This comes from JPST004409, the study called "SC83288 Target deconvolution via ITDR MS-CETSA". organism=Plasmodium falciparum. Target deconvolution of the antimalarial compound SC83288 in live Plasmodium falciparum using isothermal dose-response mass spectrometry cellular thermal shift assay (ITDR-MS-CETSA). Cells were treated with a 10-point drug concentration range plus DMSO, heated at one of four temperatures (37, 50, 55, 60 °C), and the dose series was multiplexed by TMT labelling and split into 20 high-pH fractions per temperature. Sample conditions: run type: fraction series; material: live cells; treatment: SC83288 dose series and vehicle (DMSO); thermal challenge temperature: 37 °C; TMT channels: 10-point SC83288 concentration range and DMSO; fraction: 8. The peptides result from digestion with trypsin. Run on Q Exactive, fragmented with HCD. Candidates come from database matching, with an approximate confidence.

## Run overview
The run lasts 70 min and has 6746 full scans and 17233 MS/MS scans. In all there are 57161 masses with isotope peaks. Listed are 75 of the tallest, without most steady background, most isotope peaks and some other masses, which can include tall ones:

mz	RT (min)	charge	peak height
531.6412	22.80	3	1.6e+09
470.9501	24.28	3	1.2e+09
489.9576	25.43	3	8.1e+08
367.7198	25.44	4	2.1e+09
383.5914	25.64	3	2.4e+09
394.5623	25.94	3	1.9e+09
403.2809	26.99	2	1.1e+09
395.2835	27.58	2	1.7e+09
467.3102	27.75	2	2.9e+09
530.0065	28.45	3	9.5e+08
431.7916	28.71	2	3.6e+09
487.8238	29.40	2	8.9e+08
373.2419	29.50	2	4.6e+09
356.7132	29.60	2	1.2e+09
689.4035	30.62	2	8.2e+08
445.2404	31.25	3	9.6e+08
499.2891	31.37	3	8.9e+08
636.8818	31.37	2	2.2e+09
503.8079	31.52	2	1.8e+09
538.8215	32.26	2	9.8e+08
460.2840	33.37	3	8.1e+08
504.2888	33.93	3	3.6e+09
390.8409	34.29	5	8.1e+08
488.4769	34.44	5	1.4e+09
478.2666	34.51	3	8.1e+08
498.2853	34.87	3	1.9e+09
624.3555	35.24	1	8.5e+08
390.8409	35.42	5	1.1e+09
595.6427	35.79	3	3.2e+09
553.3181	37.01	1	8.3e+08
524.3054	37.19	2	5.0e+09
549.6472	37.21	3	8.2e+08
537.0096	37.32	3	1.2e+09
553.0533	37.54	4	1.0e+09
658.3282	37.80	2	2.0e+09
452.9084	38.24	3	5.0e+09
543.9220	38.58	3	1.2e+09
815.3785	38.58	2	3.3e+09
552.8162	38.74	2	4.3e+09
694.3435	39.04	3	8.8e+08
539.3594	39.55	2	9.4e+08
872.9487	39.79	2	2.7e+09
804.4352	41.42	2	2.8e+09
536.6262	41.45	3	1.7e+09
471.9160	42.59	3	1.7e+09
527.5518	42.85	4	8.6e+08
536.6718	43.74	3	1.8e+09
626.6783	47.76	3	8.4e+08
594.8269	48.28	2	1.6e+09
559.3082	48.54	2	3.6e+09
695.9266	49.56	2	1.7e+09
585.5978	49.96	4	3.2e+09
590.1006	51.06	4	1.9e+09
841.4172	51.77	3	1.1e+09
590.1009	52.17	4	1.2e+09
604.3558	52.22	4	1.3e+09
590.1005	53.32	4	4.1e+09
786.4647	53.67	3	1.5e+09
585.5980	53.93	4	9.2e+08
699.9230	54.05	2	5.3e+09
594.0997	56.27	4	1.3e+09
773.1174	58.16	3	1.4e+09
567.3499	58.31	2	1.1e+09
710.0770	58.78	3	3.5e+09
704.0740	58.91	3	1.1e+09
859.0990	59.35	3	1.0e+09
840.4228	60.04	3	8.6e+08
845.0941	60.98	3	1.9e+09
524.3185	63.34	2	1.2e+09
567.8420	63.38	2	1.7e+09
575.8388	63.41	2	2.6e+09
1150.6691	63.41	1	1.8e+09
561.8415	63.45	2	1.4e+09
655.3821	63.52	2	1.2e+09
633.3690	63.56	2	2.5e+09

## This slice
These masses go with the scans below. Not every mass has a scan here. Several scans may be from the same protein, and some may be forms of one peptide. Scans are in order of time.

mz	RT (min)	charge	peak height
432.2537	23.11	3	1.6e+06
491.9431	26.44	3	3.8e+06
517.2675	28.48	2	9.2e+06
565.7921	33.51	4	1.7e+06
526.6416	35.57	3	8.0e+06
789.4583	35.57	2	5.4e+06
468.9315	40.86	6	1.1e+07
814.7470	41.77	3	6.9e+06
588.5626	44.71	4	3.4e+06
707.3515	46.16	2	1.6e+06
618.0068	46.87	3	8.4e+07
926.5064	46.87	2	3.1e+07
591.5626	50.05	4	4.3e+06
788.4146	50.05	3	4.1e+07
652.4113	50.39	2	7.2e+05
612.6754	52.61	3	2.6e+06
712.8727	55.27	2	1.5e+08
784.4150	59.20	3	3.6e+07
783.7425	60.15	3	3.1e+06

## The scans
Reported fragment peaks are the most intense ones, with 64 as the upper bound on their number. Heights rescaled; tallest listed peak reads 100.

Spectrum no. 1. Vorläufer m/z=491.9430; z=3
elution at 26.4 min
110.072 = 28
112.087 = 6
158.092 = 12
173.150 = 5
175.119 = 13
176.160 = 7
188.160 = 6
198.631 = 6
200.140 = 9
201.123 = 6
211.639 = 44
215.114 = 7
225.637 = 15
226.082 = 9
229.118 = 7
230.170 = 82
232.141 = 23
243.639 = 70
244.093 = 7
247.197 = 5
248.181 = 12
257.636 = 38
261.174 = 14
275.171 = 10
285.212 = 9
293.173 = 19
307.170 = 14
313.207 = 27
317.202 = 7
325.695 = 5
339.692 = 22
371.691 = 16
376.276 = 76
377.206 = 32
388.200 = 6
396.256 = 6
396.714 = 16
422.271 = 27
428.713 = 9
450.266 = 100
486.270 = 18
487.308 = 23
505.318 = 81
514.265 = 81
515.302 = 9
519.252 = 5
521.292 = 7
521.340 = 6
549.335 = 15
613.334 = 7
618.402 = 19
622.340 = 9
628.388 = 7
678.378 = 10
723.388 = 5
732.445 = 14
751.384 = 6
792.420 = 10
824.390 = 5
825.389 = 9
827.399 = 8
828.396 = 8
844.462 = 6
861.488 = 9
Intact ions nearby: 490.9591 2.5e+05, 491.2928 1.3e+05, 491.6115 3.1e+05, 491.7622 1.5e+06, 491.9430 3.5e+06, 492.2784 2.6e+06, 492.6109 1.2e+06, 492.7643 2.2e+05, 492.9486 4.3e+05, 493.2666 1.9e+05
Proposed sequence: [TMT6plex]-M[Oxidation]HVENIEK[TMT6plex]
Probability correct: 99%
Also possible: none in contention
Peaks accounted for: imm(H) 110.07 | tag ion 230.17 | b2(2+) 257.64 | b3(2+) 307.17 | b4(2+) 371.69 | y1 376.28 | b1 377.21 | b5(2+) 428.71 | b2-CH4SO 450.27 | precursor-NH3(3+) 486.27 | y2-H2O 487.31 | y2 505.32 | b2 514.27 | b3-CH4SO 549.34 | b3 613.33 | y3 618.40 | b4-CH4SO 678.38 | y4 732.45 | b5-CH4SO 792.42 | y5-NH3 844.46 | y5 861.49

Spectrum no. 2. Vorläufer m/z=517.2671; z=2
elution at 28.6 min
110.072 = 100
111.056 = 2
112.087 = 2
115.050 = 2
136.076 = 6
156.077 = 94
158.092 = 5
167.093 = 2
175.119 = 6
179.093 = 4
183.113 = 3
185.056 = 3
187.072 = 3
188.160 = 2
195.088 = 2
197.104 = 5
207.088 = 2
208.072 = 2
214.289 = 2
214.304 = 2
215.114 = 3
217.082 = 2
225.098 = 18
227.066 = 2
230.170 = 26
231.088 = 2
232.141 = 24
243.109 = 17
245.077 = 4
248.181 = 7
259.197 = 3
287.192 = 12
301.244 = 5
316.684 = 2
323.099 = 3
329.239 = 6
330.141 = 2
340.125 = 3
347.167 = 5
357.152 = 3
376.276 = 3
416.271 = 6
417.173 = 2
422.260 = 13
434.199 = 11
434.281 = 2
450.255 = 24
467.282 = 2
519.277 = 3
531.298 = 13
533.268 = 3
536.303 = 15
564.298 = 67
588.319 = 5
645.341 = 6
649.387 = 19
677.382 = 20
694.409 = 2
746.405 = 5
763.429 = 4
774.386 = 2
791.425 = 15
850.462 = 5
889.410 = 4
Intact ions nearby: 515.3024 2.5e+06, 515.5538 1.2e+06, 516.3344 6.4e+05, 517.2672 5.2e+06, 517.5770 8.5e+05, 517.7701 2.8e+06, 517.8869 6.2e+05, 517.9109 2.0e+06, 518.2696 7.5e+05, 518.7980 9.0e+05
Proposed sequence: [TMT6plex]-GYNLNSH
Probability correct: 98%
Also possible: none in contention
Peaks accounted for: imm(H) 110.07 | imm(Y) 136.08 | y1 156.08 | y2-H2O 225.10 | tag ion 230.17 | y2 243.11 | a1 259.20 | b1 287.19 | y3-NH3 340.13 | y3 357.15 | a2 422.26 | b2 450.26 | a3 536.30 | b3 564.30 | a4 649.39 | b4 677.38 | a5 763.43 | b5 791.43

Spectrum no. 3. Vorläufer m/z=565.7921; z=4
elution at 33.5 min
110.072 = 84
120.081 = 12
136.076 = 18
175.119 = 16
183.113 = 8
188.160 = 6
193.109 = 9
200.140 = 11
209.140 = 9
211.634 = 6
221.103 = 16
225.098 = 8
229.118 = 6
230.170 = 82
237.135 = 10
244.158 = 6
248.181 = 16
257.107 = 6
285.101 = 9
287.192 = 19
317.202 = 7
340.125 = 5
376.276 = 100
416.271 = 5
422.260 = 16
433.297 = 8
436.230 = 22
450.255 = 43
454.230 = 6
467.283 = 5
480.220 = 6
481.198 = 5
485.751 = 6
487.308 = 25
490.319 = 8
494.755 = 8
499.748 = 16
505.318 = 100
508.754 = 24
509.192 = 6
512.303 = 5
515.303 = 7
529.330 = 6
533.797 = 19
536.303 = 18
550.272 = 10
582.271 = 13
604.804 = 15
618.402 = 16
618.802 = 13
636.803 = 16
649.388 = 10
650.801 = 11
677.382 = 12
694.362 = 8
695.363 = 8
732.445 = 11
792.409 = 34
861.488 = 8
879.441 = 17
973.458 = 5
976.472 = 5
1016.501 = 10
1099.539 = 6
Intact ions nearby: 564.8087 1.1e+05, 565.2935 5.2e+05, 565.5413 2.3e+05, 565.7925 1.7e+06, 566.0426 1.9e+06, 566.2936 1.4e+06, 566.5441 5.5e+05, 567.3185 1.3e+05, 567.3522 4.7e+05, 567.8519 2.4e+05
Against scan 1, the neutral mass is about 786.33 Da heavier. Recurring here: that scan's y1, y2, y3, y4 and y5. Shifted by that mass, divided by the ion's charge: that scan's b2(2+) to 650.80 (b9(2+) here).
Proposed sequence: [TMT6plex]-GYNLN[Deamidated]SHM[Oxidation]HVENIEK[TMT6plex]
Probability correct: 98%
Also possible: none in contention
Peaks accounted for: imm(H) 110.07 | imm(Y) 136.08 | internal-HV-CO 209.14 | internal-SH 225.10 | internal-LN[Deamidated] 229.12 | tag ion 230.17 | internal-HV 237.14 | y2-H2O(2+) 244.16 | internal-HM[Oxidation]-CO 257.11 | internal-HM[Oxidation] 285.10 | b1 287.19 | internal-N[Deamidated]SH 340.13 | y1 376.28 | a2 422.26 | b2 450.26 | internal-HVEN 480.22 | y2-H2O 487.31 | b7-H2O(2+) 499.75 | y2 505.32 | b7(2+) 508.75 | internal-SHM[Oxidation]H 509.19 | a3 536.30 | b8(2+) 582.27 | y3 618.40 | a4 649.39 | b9(2+) 650.80 | b4 677.38 | y4 732.45 | b5 792.41 | y5 861.49 | b6 879.44 | b7 1016.50 | b8-CH4SO 1099.54

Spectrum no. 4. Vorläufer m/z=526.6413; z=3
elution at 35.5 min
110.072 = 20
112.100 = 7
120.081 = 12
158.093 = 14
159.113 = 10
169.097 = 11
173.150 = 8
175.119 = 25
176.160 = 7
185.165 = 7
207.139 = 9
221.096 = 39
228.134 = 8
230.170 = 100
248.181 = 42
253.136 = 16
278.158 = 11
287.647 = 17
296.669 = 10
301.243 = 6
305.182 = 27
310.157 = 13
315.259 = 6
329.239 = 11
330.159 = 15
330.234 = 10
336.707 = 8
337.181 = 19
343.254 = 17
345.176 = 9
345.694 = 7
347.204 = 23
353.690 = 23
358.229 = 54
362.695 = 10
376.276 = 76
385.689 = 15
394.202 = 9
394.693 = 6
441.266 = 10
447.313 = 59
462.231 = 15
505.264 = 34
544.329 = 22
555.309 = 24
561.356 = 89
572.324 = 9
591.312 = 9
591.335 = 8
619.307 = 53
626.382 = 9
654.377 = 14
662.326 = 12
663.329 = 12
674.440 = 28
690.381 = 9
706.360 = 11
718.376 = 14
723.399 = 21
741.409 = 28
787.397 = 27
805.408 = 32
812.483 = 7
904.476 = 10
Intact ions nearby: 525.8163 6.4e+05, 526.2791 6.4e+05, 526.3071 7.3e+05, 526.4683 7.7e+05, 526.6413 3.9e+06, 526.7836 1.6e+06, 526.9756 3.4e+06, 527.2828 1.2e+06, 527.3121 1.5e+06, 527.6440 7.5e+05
Proposed sequence: [TMT6plex]-QM[Oxidation]NVSVINAK[TMT6plex]
Probability correct: 99%
Also possible: none in contention
Peaks accounted for: tag ion 230.17 | a1 330.23 | b1 358.23 | y1 376.28 | b2-CH4SO 441.27 | y2 447.31 | b2 505.26 | y3-NH3 544.33 | b3-CH4SO 555.31 | y3 561.36 | a3 591.31 | b3 619.31 | b4-CH4SO 654.38 | y4 674.44 | a4 690.38 | b4 718.38 | b5-CH4SO 741.41 | b5-H2O 787.40 | b5 805.41 | b6 904.48

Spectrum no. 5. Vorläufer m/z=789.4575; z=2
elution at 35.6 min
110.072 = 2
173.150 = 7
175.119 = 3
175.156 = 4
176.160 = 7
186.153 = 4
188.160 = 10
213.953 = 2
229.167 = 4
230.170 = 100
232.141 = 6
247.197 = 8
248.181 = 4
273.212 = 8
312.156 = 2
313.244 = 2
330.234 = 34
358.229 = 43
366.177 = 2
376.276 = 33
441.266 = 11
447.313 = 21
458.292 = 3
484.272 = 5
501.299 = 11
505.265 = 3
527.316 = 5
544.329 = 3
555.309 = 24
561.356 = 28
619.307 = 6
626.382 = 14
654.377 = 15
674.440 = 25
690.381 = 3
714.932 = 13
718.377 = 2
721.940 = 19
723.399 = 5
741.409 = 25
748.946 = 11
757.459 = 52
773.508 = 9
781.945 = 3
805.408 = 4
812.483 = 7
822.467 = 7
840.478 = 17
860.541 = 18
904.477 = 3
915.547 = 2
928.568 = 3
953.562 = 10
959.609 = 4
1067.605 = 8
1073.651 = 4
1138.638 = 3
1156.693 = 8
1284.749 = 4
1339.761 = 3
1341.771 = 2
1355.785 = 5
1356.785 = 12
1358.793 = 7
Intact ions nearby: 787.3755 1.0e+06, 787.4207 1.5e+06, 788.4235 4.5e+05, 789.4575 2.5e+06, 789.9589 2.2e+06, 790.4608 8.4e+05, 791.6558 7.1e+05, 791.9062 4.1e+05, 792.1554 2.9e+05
Same neutral mass as scan 4, at another charge and at about the same time. Shared peaks include that scan's b3, b4, b5, b6, y1, y2, y3 and y4.
Proposed sequence: [TMT6plex]-QM[Oxidation]NVSVINAK[TMT6plex]
Probability correct: 99%
Also possible: none in contention
Peaks accounted for: tag ion 230.17 | a1 330.23 | b1 358.23 | y1 376.28 | b2-CH4SO 441.27 | y2 447.31 | b2 505.27 | y3-NH3 544.33 | b3-CH4SO 555.31 | y3 561.36 | b3 619.31 | b4-CH4SO 654.38 | y4 674.44 | a4 690.38 | b4 718.38 | b5-CH4SO 741.41 | precursor-CH4SO(2+) 757.46 | y5 773.51 | b5 805.41 | b6-CH4SO 840.48 | y6 860.54 | b6 904.48 | b7-CH4SO 953.56 | y7 959.61 | b8-CH4SO 1067.61 | y8 1073.65 | b9-CH4SO 1138.64 | y9-CH4SO 1156.69

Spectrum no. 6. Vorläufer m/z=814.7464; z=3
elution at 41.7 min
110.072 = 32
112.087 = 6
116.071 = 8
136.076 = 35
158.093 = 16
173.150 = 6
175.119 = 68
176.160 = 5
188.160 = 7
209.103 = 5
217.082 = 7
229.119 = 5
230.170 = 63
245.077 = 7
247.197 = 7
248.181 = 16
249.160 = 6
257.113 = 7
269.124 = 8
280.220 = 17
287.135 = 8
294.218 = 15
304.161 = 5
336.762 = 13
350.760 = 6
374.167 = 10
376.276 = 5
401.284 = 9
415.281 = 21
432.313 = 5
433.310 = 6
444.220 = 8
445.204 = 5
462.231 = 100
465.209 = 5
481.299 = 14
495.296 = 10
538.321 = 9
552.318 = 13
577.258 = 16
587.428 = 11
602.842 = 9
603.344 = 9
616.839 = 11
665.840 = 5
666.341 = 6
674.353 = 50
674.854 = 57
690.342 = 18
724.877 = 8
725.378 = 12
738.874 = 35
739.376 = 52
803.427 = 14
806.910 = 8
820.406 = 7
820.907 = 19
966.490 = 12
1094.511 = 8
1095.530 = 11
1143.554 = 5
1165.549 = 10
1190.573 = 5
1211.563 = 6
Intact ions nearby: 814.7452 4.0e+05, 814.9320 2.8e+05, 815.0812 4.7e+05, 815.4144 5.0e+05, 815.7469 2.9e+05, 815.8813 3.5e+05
Proposed sequence: [TMT6plex]-K[TMT6plex]IEC[Carbamidomethyl]NEDEYILDASER
Probability correct: 99%
Also possible: none in contention
Peaks accounted for: imm(R-NH3) 112.09 | imm(Y) 136.08 | y1-NH3 158.09 | y1 175.12 | internal-SE 217.08 | internal-LD 229.12 | tag ion 230.17 | internal-ED 245.08 | y2-NH3 287.14 | b1(2+) 294.22 | y2 304.16 | b2(2+) 350.76 | y3-NH3 374.17 | b3(2+) 415.28 | y4-H2O 444.22 | y4-NH3 445.20 | y4 462.23 | b4(2+) 495.30 | b5(2+) 552.32 | y5 577.26 | b1 587.43 | b6(2+) 616.84 | b7-NH3(2+) 665.84 | b7-NH3(2+) 13C 666.34 | b7(2+) 674.35 | b7(2+) 13C 674.85 | y6 690.34 | b8(2+) 738.87 | b8(2+) 13C 739.38 | y7 803.43 | b9(2+) 820.41 | y8 966.49 | y9 1095.53

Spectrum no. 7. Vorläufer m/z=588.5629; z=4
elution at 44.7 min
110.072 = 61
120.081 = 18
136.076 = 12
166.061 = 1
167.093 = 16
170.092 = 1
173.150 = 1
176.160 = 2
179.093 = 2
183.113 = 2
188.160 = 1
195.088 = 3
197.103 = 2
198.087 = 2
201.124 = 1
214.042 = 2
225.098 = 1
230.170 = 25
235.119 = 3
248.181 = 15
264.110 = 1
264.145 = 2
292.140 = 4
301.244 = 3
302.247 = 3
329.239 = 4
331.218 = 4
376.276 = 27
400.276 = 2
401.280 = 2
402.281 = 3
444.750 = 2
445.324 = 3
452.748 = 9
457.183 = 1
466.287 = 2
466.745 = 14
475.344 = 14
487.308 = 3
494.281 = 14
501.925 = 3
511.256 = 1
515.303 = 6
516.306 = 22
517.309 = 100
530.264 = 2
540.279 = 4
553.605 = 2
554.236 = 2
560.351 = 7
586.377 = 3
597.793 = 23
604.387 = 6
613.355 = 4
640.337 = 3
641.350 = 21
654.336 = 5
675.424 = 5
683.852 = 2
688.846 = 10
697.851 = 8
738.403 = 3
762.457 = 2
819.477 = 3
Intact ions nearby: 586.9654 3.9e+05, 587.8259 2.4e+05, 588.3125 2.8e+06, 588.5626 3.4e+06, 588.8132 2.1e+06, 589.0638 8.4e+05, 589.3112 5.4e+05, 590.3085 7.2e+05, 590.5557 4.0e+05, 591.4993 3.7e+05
Proposed sequence: none found

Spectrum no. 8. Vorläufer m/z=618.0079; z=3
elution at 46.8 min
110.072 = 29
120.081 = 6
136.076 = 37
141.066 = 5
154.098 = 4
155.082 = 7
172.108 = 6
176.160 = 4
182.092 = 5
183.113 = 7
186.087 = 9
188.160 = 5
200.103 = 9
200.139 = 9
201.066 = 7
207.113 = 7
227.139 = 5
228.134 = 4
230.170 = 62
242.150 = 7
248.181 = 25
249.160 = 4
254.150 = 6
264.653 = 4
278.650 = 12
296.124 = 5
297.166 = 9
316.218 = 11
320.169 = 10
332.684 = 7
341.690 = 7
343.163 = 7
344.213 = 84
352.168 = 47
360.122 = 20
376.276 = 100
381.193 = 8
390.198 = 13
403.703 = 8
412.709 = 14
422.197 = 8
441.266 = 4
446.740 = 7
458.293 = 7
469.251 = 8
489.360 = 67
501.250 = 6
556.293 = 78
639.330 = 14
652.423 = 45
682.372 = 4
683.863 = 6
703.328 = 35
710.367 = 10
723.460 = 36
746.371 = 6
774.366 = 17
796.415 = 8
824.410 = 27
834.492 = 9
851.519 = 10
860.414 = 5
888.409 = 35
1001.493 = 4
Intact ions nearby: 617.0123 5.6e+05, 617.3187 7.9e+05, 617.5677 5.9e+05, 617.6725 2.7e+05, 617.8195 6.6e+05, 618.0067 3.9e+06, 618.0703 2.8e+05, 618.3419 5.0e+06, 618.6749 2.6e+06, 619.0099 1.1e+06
Proposed sequence: [TMT6plex]-NPDM[Oxidation]ANIQAYLK[TMT6plex]
Probability correct: 99%
Also possible: none in contention
Peaks accounted for: imm(Y) 136.08 | internal-QA-CO 172.11 | internal-AN 186.09 | internal-QA 200.10 | internal-NI-CO 200.14 | internal-NI 228.13 | tag ion 230.17 | internal-IQ 242.15 | a1 316.22 | b1 344.21 | internal-PDM[Oxidation] 360.12 | y1 376.28 | b2 441.27 | y2 489.36 | b3 556.29 | b4-CH4SO 639.33 | y3 652.42 | b4 703.33 | b5-CH4SO 710.37 | y4 723.46 | a5 746.37 | b5 774.37 | b6-CH4SO 824.41 | y5-NH3 834.49 | y5 851.52 | a6 860.41 | b6 888.41 | b7 1001.49

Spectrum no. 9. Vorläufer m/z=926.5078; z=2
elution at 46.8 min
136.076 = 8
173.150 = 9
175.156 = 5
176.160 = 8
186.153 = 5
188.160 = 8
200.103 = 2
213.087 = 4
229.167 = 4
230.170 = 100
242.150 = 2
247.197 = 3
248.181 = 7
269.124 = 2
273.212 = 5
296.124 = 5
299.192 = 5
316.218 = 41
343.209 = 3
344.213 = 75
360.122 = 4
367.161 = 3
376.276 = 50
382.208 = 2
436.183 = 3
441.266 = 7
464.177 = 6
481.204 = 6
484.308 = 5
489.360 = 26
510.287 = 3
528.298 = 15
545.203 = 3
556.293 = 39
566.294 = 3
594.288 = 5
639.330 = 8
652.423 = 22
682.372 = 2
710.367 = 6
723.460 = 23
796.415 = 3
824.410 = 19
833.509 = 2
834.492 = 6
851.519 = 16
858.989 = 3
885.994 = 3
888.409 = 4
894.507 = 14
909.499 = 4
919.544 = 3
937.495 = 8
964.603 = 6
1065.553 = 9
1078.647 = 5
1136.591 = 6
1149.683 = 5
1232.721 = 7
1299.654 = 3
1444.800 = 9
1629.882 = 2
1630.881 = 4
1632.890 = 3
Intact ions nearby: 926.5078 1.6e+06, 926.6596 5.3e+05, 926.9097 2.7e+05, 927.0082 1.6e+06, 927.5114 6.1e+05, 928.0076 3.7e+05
Same neutral mass as scan 8, at another charge and at about the same time. Shared peaks include that scan's b2, b3, b6, y1, y2, y3, y4 and y5.
Proposed sequence: [TMT6plex]-NPDM[Oxidation]ANIQAYLK[TMT6plex]
Probability correct: 99%
Also possible: none in contention
Peaks accounted for: imm(Y) 136.08 | internal-QA 200.10 | internal-PD 213.09 | tag ion 230.17 | internal-IQ 242.15 | a1 316.22 | b1 344.21 | internal-PDM[Oxidation] 360.12 | y1 376.28 | b2 441.27 | y2 489.36 | a3 528.30 | internal-PDM[Oxidation]AN 545.20 | b3 556.29 | b4-CH4SO 639.33 | y3 652.42 | b5-CH4SO 710.37 | y4 723.46 | b6-CH4SO 824.41 | y5-NH3 834.49 | y5 851.52 | b6 888.41 | precursor-CH4SO(2+) 894.51 | b7-CH4SO 937.50 | y6 964.60 | b8-CH4SO 1065.55 | y7 1078.65 | b9-CH4SO 1136.59 | y8 1149.68 | y9-CH4SO 1232.72 | b10-CH4SO 1299.65 | y11-CH4SO 1444.80

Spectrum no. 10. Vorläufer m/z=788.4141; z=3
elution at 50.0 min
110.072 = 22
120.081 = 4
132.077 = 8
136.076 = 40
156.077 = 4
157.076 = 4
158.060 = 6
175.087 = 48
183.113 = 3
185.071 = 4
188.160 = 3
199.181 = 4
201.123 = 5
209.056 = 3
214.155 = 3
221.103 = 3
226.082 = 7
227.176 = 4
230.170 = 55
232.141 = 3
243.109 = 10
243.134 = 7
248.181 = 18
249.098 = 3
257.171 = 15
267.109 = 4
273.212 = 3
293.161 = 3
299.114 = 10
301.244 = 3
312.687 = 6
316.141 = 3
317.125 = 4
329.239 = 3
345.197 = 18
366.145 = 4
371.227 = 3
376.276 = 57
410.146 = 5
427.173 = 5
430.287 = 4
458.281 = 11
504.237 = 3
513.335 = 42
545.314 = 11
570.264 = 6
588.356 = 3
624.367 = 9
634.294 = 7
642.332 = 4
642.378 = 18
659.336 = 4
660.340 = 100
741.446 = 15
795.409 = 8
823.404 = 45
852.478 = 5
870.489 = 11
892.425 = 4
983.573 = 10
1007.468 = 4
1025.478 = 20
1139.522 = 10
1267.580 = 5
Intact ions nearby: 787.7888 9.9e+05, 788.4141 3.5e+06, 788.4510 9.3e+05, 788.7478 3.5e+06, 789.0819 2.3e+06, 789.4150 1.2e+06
Proposed sequence: [TMT6plex]-DLSDYW[Oxidation]NQLLEVEHK[TMT6plex]
Probability correct: 90%
Also possible: none in contention
Peaks accounted for: imm(H) 110.07 | imm(Y) 136.08 | internal-LS-H2O 183.11 | internal-LL-CO 199.18 | internal-LS 201.12 | internal-LL 227.18 | tag ion 230.17 | internal-NQ 243.11 | internal-LE 243.13 | internal-EH-H2O 249.10 | y2(2+) 257.17 | internal-EH 267.11 | y3-H2O(2+) 312.69 | internal-W[Oxidation]N 317.13 | b1 345.20 | internal-YW[Oxidation] 366.15 | y4(2+) 371.23 | y1 376.28 | a2 430.29 | b2 458.28 | y2 513.34 | b3 545.31 | y3-H2O 624.37 | b4-H2O 642.33 | y3 642.38 | b4 660.34 | y4 741.45 | a5 795.41 | b5 823.40 | y5-H2O 852.48 | y5 870.49 | y6 983.57 | b6-H2O 1007.47 | b6 1025.48 | b7 1139.52 | b8 1267.58

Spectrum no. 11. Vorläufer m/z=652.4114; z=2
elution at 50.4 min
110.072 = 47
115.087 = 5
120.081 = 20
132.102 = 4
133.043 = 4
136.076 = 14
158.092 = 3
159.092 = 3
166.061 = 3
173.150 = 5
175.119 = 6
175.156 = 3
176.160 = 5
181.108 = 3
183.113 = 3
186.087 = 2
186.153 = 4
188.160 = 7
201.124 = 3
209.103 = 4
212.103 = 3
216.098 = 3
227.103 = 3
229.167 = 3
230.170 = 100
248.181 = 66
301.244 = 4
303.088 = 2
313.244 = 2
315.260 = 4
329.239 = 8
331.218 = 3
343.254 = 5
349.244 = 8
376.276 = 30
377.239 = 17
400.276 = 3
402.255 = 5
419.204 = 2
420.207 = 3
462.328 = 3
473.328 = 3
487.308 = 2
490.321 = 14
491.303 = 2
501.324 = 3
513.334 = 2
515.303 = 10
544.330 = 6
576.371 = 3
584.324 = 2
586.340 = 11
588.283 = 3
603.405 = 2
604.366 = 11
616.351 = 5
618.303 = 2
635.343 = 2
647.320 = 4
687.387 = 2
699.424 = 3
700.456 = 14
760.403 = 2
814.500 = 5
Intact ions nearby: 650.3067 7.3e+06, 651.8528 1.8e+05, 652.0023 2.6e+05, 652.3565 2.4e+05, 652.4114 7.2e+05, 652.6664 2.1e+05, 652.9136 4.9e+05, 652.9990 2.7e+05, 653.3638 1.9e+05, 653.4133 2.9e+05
Proposed sequence: [TMT6plex]-FLLPNNK[TMT6plex]
Probability correct: 40%
Also possible: [TMT6plex]-LNFPLNK[TMT6plex] (prob. 15%)
More than one peptide fits the precursor and some of the fragments.
Fragments explained for the leading candidate: imm(F) 120.08 | tag ion 230.17 | a1 349.24 | y1 376.28 | b1 377.24 | a2 462.33 | b2 490.32 | b3 603.41 | y3 604.37 | b4 700.46 | b5 814.50

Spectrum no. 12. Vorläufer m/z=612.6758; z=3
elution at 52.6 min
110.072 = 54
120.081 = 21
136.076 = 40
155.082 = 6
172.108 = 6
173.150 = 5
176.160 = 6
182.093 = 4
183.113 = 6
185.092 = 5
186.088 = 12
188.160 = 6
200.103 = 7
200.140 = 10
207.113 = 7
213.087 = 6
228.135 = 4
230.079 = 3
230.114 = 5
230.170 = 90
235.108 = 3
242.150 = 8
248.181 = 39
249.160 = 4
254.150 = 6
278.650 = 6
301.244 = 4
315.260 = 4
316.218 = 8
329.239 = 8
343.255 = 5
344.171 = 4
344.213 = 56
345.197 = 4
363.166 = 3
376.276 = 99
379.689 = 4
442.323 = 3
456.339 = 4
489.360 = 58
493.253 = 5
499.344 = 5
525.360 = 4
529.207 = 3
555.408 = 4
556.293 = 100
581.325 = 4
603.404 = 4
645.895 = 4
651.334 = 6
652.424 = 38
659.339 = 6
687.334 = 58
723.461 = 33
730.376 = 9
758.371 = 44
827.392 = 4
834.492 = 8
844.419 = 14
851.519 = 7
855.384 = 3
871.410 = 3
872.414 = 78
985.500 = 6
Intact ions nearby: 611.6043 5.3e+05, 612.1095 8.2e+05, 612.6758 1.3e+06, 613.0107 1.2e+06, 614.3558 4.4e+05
Compared with scan 9, the neutral mass is about 16.00 Da lighter. The peaks in common include scan 9's b1, b3, y1, y2, y3, y4 and y5. Shifted by that mass: that scan's b6 to 872.41.
Proposed sequence: [TMT6plex]-NPDMANIQAYLK[TMT6plex]
Probability correct: 99%
Also possible: none in contention
Peaks accounted for: imm(Y) 136.08 | internal-QA-CO 172.11 | internal-PD-CO 185.09 | internal-AN 186.09 | internal-QA 200.10 | internal-NI-CO 200.14 | internal-AY-CO 207.11 | internal-PD 213.09 | internal-NI 228.14 | tag ion 230.17 | internal-AY 235.11 | internal-IQ 242.15 | a1 316.22 | b1 344.21 | internal-QAY 363.17 | y1 376.28 | y2 489.36 | internal-PDMAN 529.21 | b3 556.29 | y3 652.42 | a4 659.34 | b4 687.33 | y4 723.46 | a5 730.38 | b5 758.37 | y5-NH3 834.49 | a6 844.42 | y5 851.52 | b6-NH3 855.38 | b6 872.41 | b7 985.50

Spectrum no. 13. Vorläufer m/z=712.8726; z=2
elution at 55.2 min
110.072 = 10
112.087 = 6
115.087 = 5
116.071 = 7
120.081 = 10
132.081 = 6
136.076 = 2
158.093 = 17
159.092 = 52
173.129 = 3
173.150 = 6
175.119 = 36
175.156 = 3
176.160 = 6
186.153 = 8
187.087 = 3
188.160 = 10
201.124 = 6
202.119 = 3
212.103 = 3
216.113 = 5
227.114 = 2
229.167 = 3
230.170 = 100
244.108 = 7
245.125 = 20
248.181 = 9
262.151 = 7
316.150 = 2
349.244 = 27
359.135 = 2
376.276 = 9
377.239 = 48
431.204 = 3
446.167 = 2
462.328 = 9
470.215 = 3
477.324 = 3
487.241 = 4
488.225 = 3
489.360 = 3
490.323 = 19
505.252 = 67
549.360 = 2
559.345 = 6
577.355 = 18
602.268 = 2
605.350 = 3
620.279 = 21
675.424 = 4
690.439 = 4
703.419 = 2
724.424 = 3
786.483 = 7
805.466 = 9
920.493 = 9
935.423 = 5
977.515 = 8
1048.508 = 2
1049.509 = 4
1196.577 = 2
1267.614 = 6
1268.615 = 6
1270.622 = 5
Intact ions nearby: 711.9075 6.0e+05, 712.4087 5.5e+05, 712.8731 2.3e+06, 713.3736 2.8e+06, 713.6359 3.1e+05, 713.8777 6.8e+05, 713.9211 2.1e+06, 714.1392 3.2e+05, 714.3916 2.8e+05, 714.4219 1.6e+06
Proposed sequence: [TMT6plex]-FISLDDGWSR
Probability correct: 99%
Also possible: none in contention
Peaks accounted for: imm(R-NH3) 112.09 | imm(F) 120.08 | y1-NH3 158.09 | imm(W) 159.09 | internal-IS-CO 173.13 | y1 175.12 | internal-IS 201.12 | internal-GW-CO 216.11 | tag ion 230.17 | internal-GW 244.11 | y2-NH3 245.13 | y2 262.15 | internal-SLD 316.15 | a1 349.24 | internal-DGW 359.14 | b1 377.24 | y3-NH3 431.20 | internal-DGWS 446.17 | a2 462.33 | y4-H2O 487.24 | y4-NH3 488.23 | b2 490.32 | y4 505.25 | a3 549.36 | b3-H2O 559.35 | b3 577.36 | y5-H2O 602.27 | y5 620.28 | b4 690.44 | b5 805.47 | b6 920.49 | y8 935.42 | b7 977.52 | y9 1048.51

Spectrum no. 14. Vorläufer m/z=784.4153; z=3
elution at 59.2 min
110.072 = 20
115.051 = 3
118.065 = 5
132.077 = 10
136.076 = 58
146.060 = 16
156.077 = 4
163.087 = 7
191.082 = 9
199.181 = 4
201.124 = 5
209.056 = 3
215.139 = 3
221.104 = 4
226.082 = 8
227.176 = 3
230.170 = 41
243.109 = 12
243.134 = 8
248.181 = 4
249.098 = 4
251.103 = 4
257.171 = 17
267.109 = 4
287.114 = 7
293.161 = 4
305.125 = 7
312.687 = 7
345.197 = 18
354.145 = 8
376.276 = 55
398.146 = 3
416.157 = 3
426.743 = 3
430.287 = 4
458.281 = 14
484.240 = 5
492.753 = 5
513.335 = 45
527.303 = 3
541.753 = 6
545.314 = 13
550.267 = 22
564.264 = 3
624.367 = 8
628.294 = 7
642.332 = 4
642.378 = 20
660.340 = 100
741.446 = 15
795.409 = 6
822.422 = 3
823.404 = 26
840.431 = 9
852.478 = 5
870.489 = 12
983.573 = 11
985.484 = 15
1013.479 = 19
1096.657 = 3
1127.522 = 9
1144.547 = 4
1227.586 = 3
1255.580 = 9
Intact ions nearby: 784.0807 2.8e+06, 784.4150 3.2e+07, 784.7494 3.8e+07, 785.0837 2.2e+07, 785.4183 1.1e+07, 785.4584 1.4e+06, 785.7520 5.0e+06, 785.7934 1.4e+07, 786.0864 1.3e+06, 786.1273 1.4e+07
Relative to scan 10, this peptide measures about 12.00 Da lighter. Shared peaks include that scan's b5, y1, y2, y2(2+), y3, y4, y5 and y6. Shifted by that mass: scan 10's b6 to 1013.48, b7 to 1127.52, b8 to 1255.58.
Proposed sequence: [TMT6plex]-DLSDYW[Trp->Kynurenin]NQLLEVEHK[TMT6plex]
Probability correct: 90%
Also possible: none in contention
Peaks accounted for: imm(H) 110.07 | imm(Y) 136.08 | internal-LL-CO 199.18 | internal-LS 201.12 | internal-LE-CO 215.14 | internal-LL 227.18 | tag ion 230.17 | internal-NQ 243.11 | internal-LE 243.13 | internal-EH-H2O 249.10 | y2(2+) 257.17 | internal-EH 267.11 | internal-W[Trp->Kynurenin]N 305.13 | y3-H2O(2+) 312.69 | b1 345.20 | internal-YW[Trp->Kynurenin] 354.15 | y1 376.28 | y5-H2O(2+) 426.74 | a2 430.29 | b2 458.28 | y2 513.34 | b3-H2O 527.30 | b3 545.31 | y3-H2O 624.37 | b4-H2O 642.33 | y3 642.38 | b4 660.34 | y4 741.45 | a5 795.41 | b5 823.40 | y5-H2O 852.48 | y5 870.49 | y6 983.57 | a6 985.48 | b6 1013.48 | y7 1096.66 | b7 1127.52 | a8 1227.59 | b8 1255.58

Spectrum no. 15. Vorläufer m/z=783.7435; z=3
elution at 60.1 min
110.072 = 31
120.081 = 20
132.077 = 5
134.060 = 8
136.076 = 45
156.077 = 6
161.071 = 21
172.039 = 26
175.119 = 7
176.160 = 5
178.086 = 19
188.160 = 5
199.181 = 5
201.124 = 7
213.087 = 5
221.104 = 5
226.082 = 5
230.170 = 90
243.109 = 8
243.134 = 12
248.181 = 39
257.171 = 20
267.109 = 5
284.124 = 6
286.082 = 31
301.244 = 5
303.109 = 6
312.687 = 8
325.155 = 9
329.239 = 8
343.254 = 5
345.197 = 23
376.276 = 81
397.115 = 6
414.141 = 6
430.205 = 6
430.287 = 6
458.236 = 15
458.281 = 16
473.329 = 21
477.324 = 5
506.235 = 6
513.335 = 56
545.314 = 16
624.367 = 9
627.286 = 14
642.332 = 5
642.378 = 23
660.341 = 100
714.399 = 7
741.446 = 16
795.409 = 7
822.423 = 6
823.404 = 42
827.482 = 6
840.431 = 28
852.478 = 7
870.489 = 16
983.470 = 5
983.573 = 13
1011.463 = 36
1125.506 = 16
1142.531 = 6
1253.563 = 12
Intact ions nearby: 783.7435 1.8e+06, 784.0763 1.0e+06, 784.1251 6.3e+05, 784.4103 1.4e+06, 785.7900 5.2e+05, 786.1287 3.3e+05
Proposed sequence: [TMT6plex]-DLSDYWN[Deamidated]QLLEVEHK[TMT6plex] via the M+1 peak
Probability correct: 55%
Also possible: [TMT6plex]-DLSDYWN[Deamidated]Q[Deamidated]LLEVEHK[TMT6plex] (prob. 20%); [TMT6plex]-DLSDYWNQ[Deamidated]LLEVEHK[TMT6plex] via the M+1 peak (prob. 10%)
Either deamidation, or the instrument picked a heavier isotope.
Fragments explained for the leading candidate: imm(H) 110.07 | imm(Y) 136.08 | internal-LS 201.12 | tag ion 230.17 | internal-LE 243.13 | y2(2+) 257.17 | internal-EH 267.11 | y3-H2O(2+) 312.69 | b1 345.20 | y1 376.28 | a2 430.29 | b2 458.28 | y2 513.34 | b3 545.31 | y3-H2O 624.37 | b4-H2O 642.33 | y3 642.38 | b4 660.34 | y4 741.45 | a5 795.41 | b5 823.40 | y5-H2O 852.48 | y5 870.49 | y6 983.57

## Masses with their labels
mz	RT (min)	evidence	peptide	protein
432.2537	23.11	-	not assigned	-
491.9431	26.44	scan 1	[TMT6plex]-M[Oxidation]HVENIEK[TMT6plex]	fulmal4
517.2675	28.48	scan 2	[TMT6plex]-GYNLNSH	fulmal4
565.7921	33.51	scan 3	[TMT6plex]-GYNLN[Deamidated]SHM[Oxidation]HVENIEK[TMT6plex]	fulmal4
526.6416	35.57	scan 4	[TMT6plex]-QM[Oxidation]NVSVINAK[TMT6plex]	60S ribosomal protein L32 (Q8I3B0)
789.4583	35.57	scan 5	[TMT6plex]-QM[Oxidation]NVSVINAK[TMT6plex]	60S ribosomal protein L32 (Q8I3B0)
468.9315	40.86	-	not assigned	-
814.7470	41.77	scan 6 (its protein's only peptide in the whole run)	[TMT6plex]-K[TMT6plex]IEC[Carbamidomethyl]NEDEYILDASER	FD (rests on one peptide)
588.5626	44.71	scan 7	not assigned	-
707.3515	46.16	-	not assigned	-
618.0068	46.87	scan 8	[TMT6plex]-NPDM[Oxidation]ANIQAYLK[TMT6plex]	fulmal4
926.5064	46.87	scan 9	[TMT6plex]-NPDM[Oxidation]ANIQAYLK[TMT6plex]	fulmal4
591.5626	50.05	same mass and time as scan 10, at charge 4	[TMT6plex]-DLSDYW[Oxidation]NQLLEVEHK[TMT6plex]	PMT
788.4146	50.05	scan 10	[TMT6plex]-DLSDYW[Oxidation]NQLLEVEHK[TMT6plex]	PMT
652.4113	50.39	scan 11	[TMT6plex]-FLLPNNK[TMT6plex] (only a guess)	60S ribosomal protein L32 (Q8I3B0), if the peptide is right
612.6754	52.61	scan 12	[TMT6plex]-NPDMANIQAYLK[TMT6plex]	fulmal4
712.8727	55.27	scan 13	[TMT6plex]-FISLDDGWSR	PMT
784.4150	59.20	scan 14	[TMT6plex]-DLSDYW[Trp->Kynurenin]NQLLEVEHK[TMT6plex]	PMT
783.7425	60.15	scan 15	[TMT6plex]-DLSDYWN[Deamidated]QLLEVEHK[TMT6plex] via the M+1 peak (uncertain)	PMT

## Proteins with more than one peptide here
- Scans 1, 2, 3, 8, 9 and 12: 4 peptides of Glutaredoxin-1 (fulmal4, Q7KXR4). These scans cover residues 41-67 of its 111 residues.
- Scans 10, 13, 14 and 15: 2 peptides of Phosphoethanolamine N-methyltransferase (PMT, Q8IDQ9). These scans cover residues 205-219 and 237-246 of its 266 residues.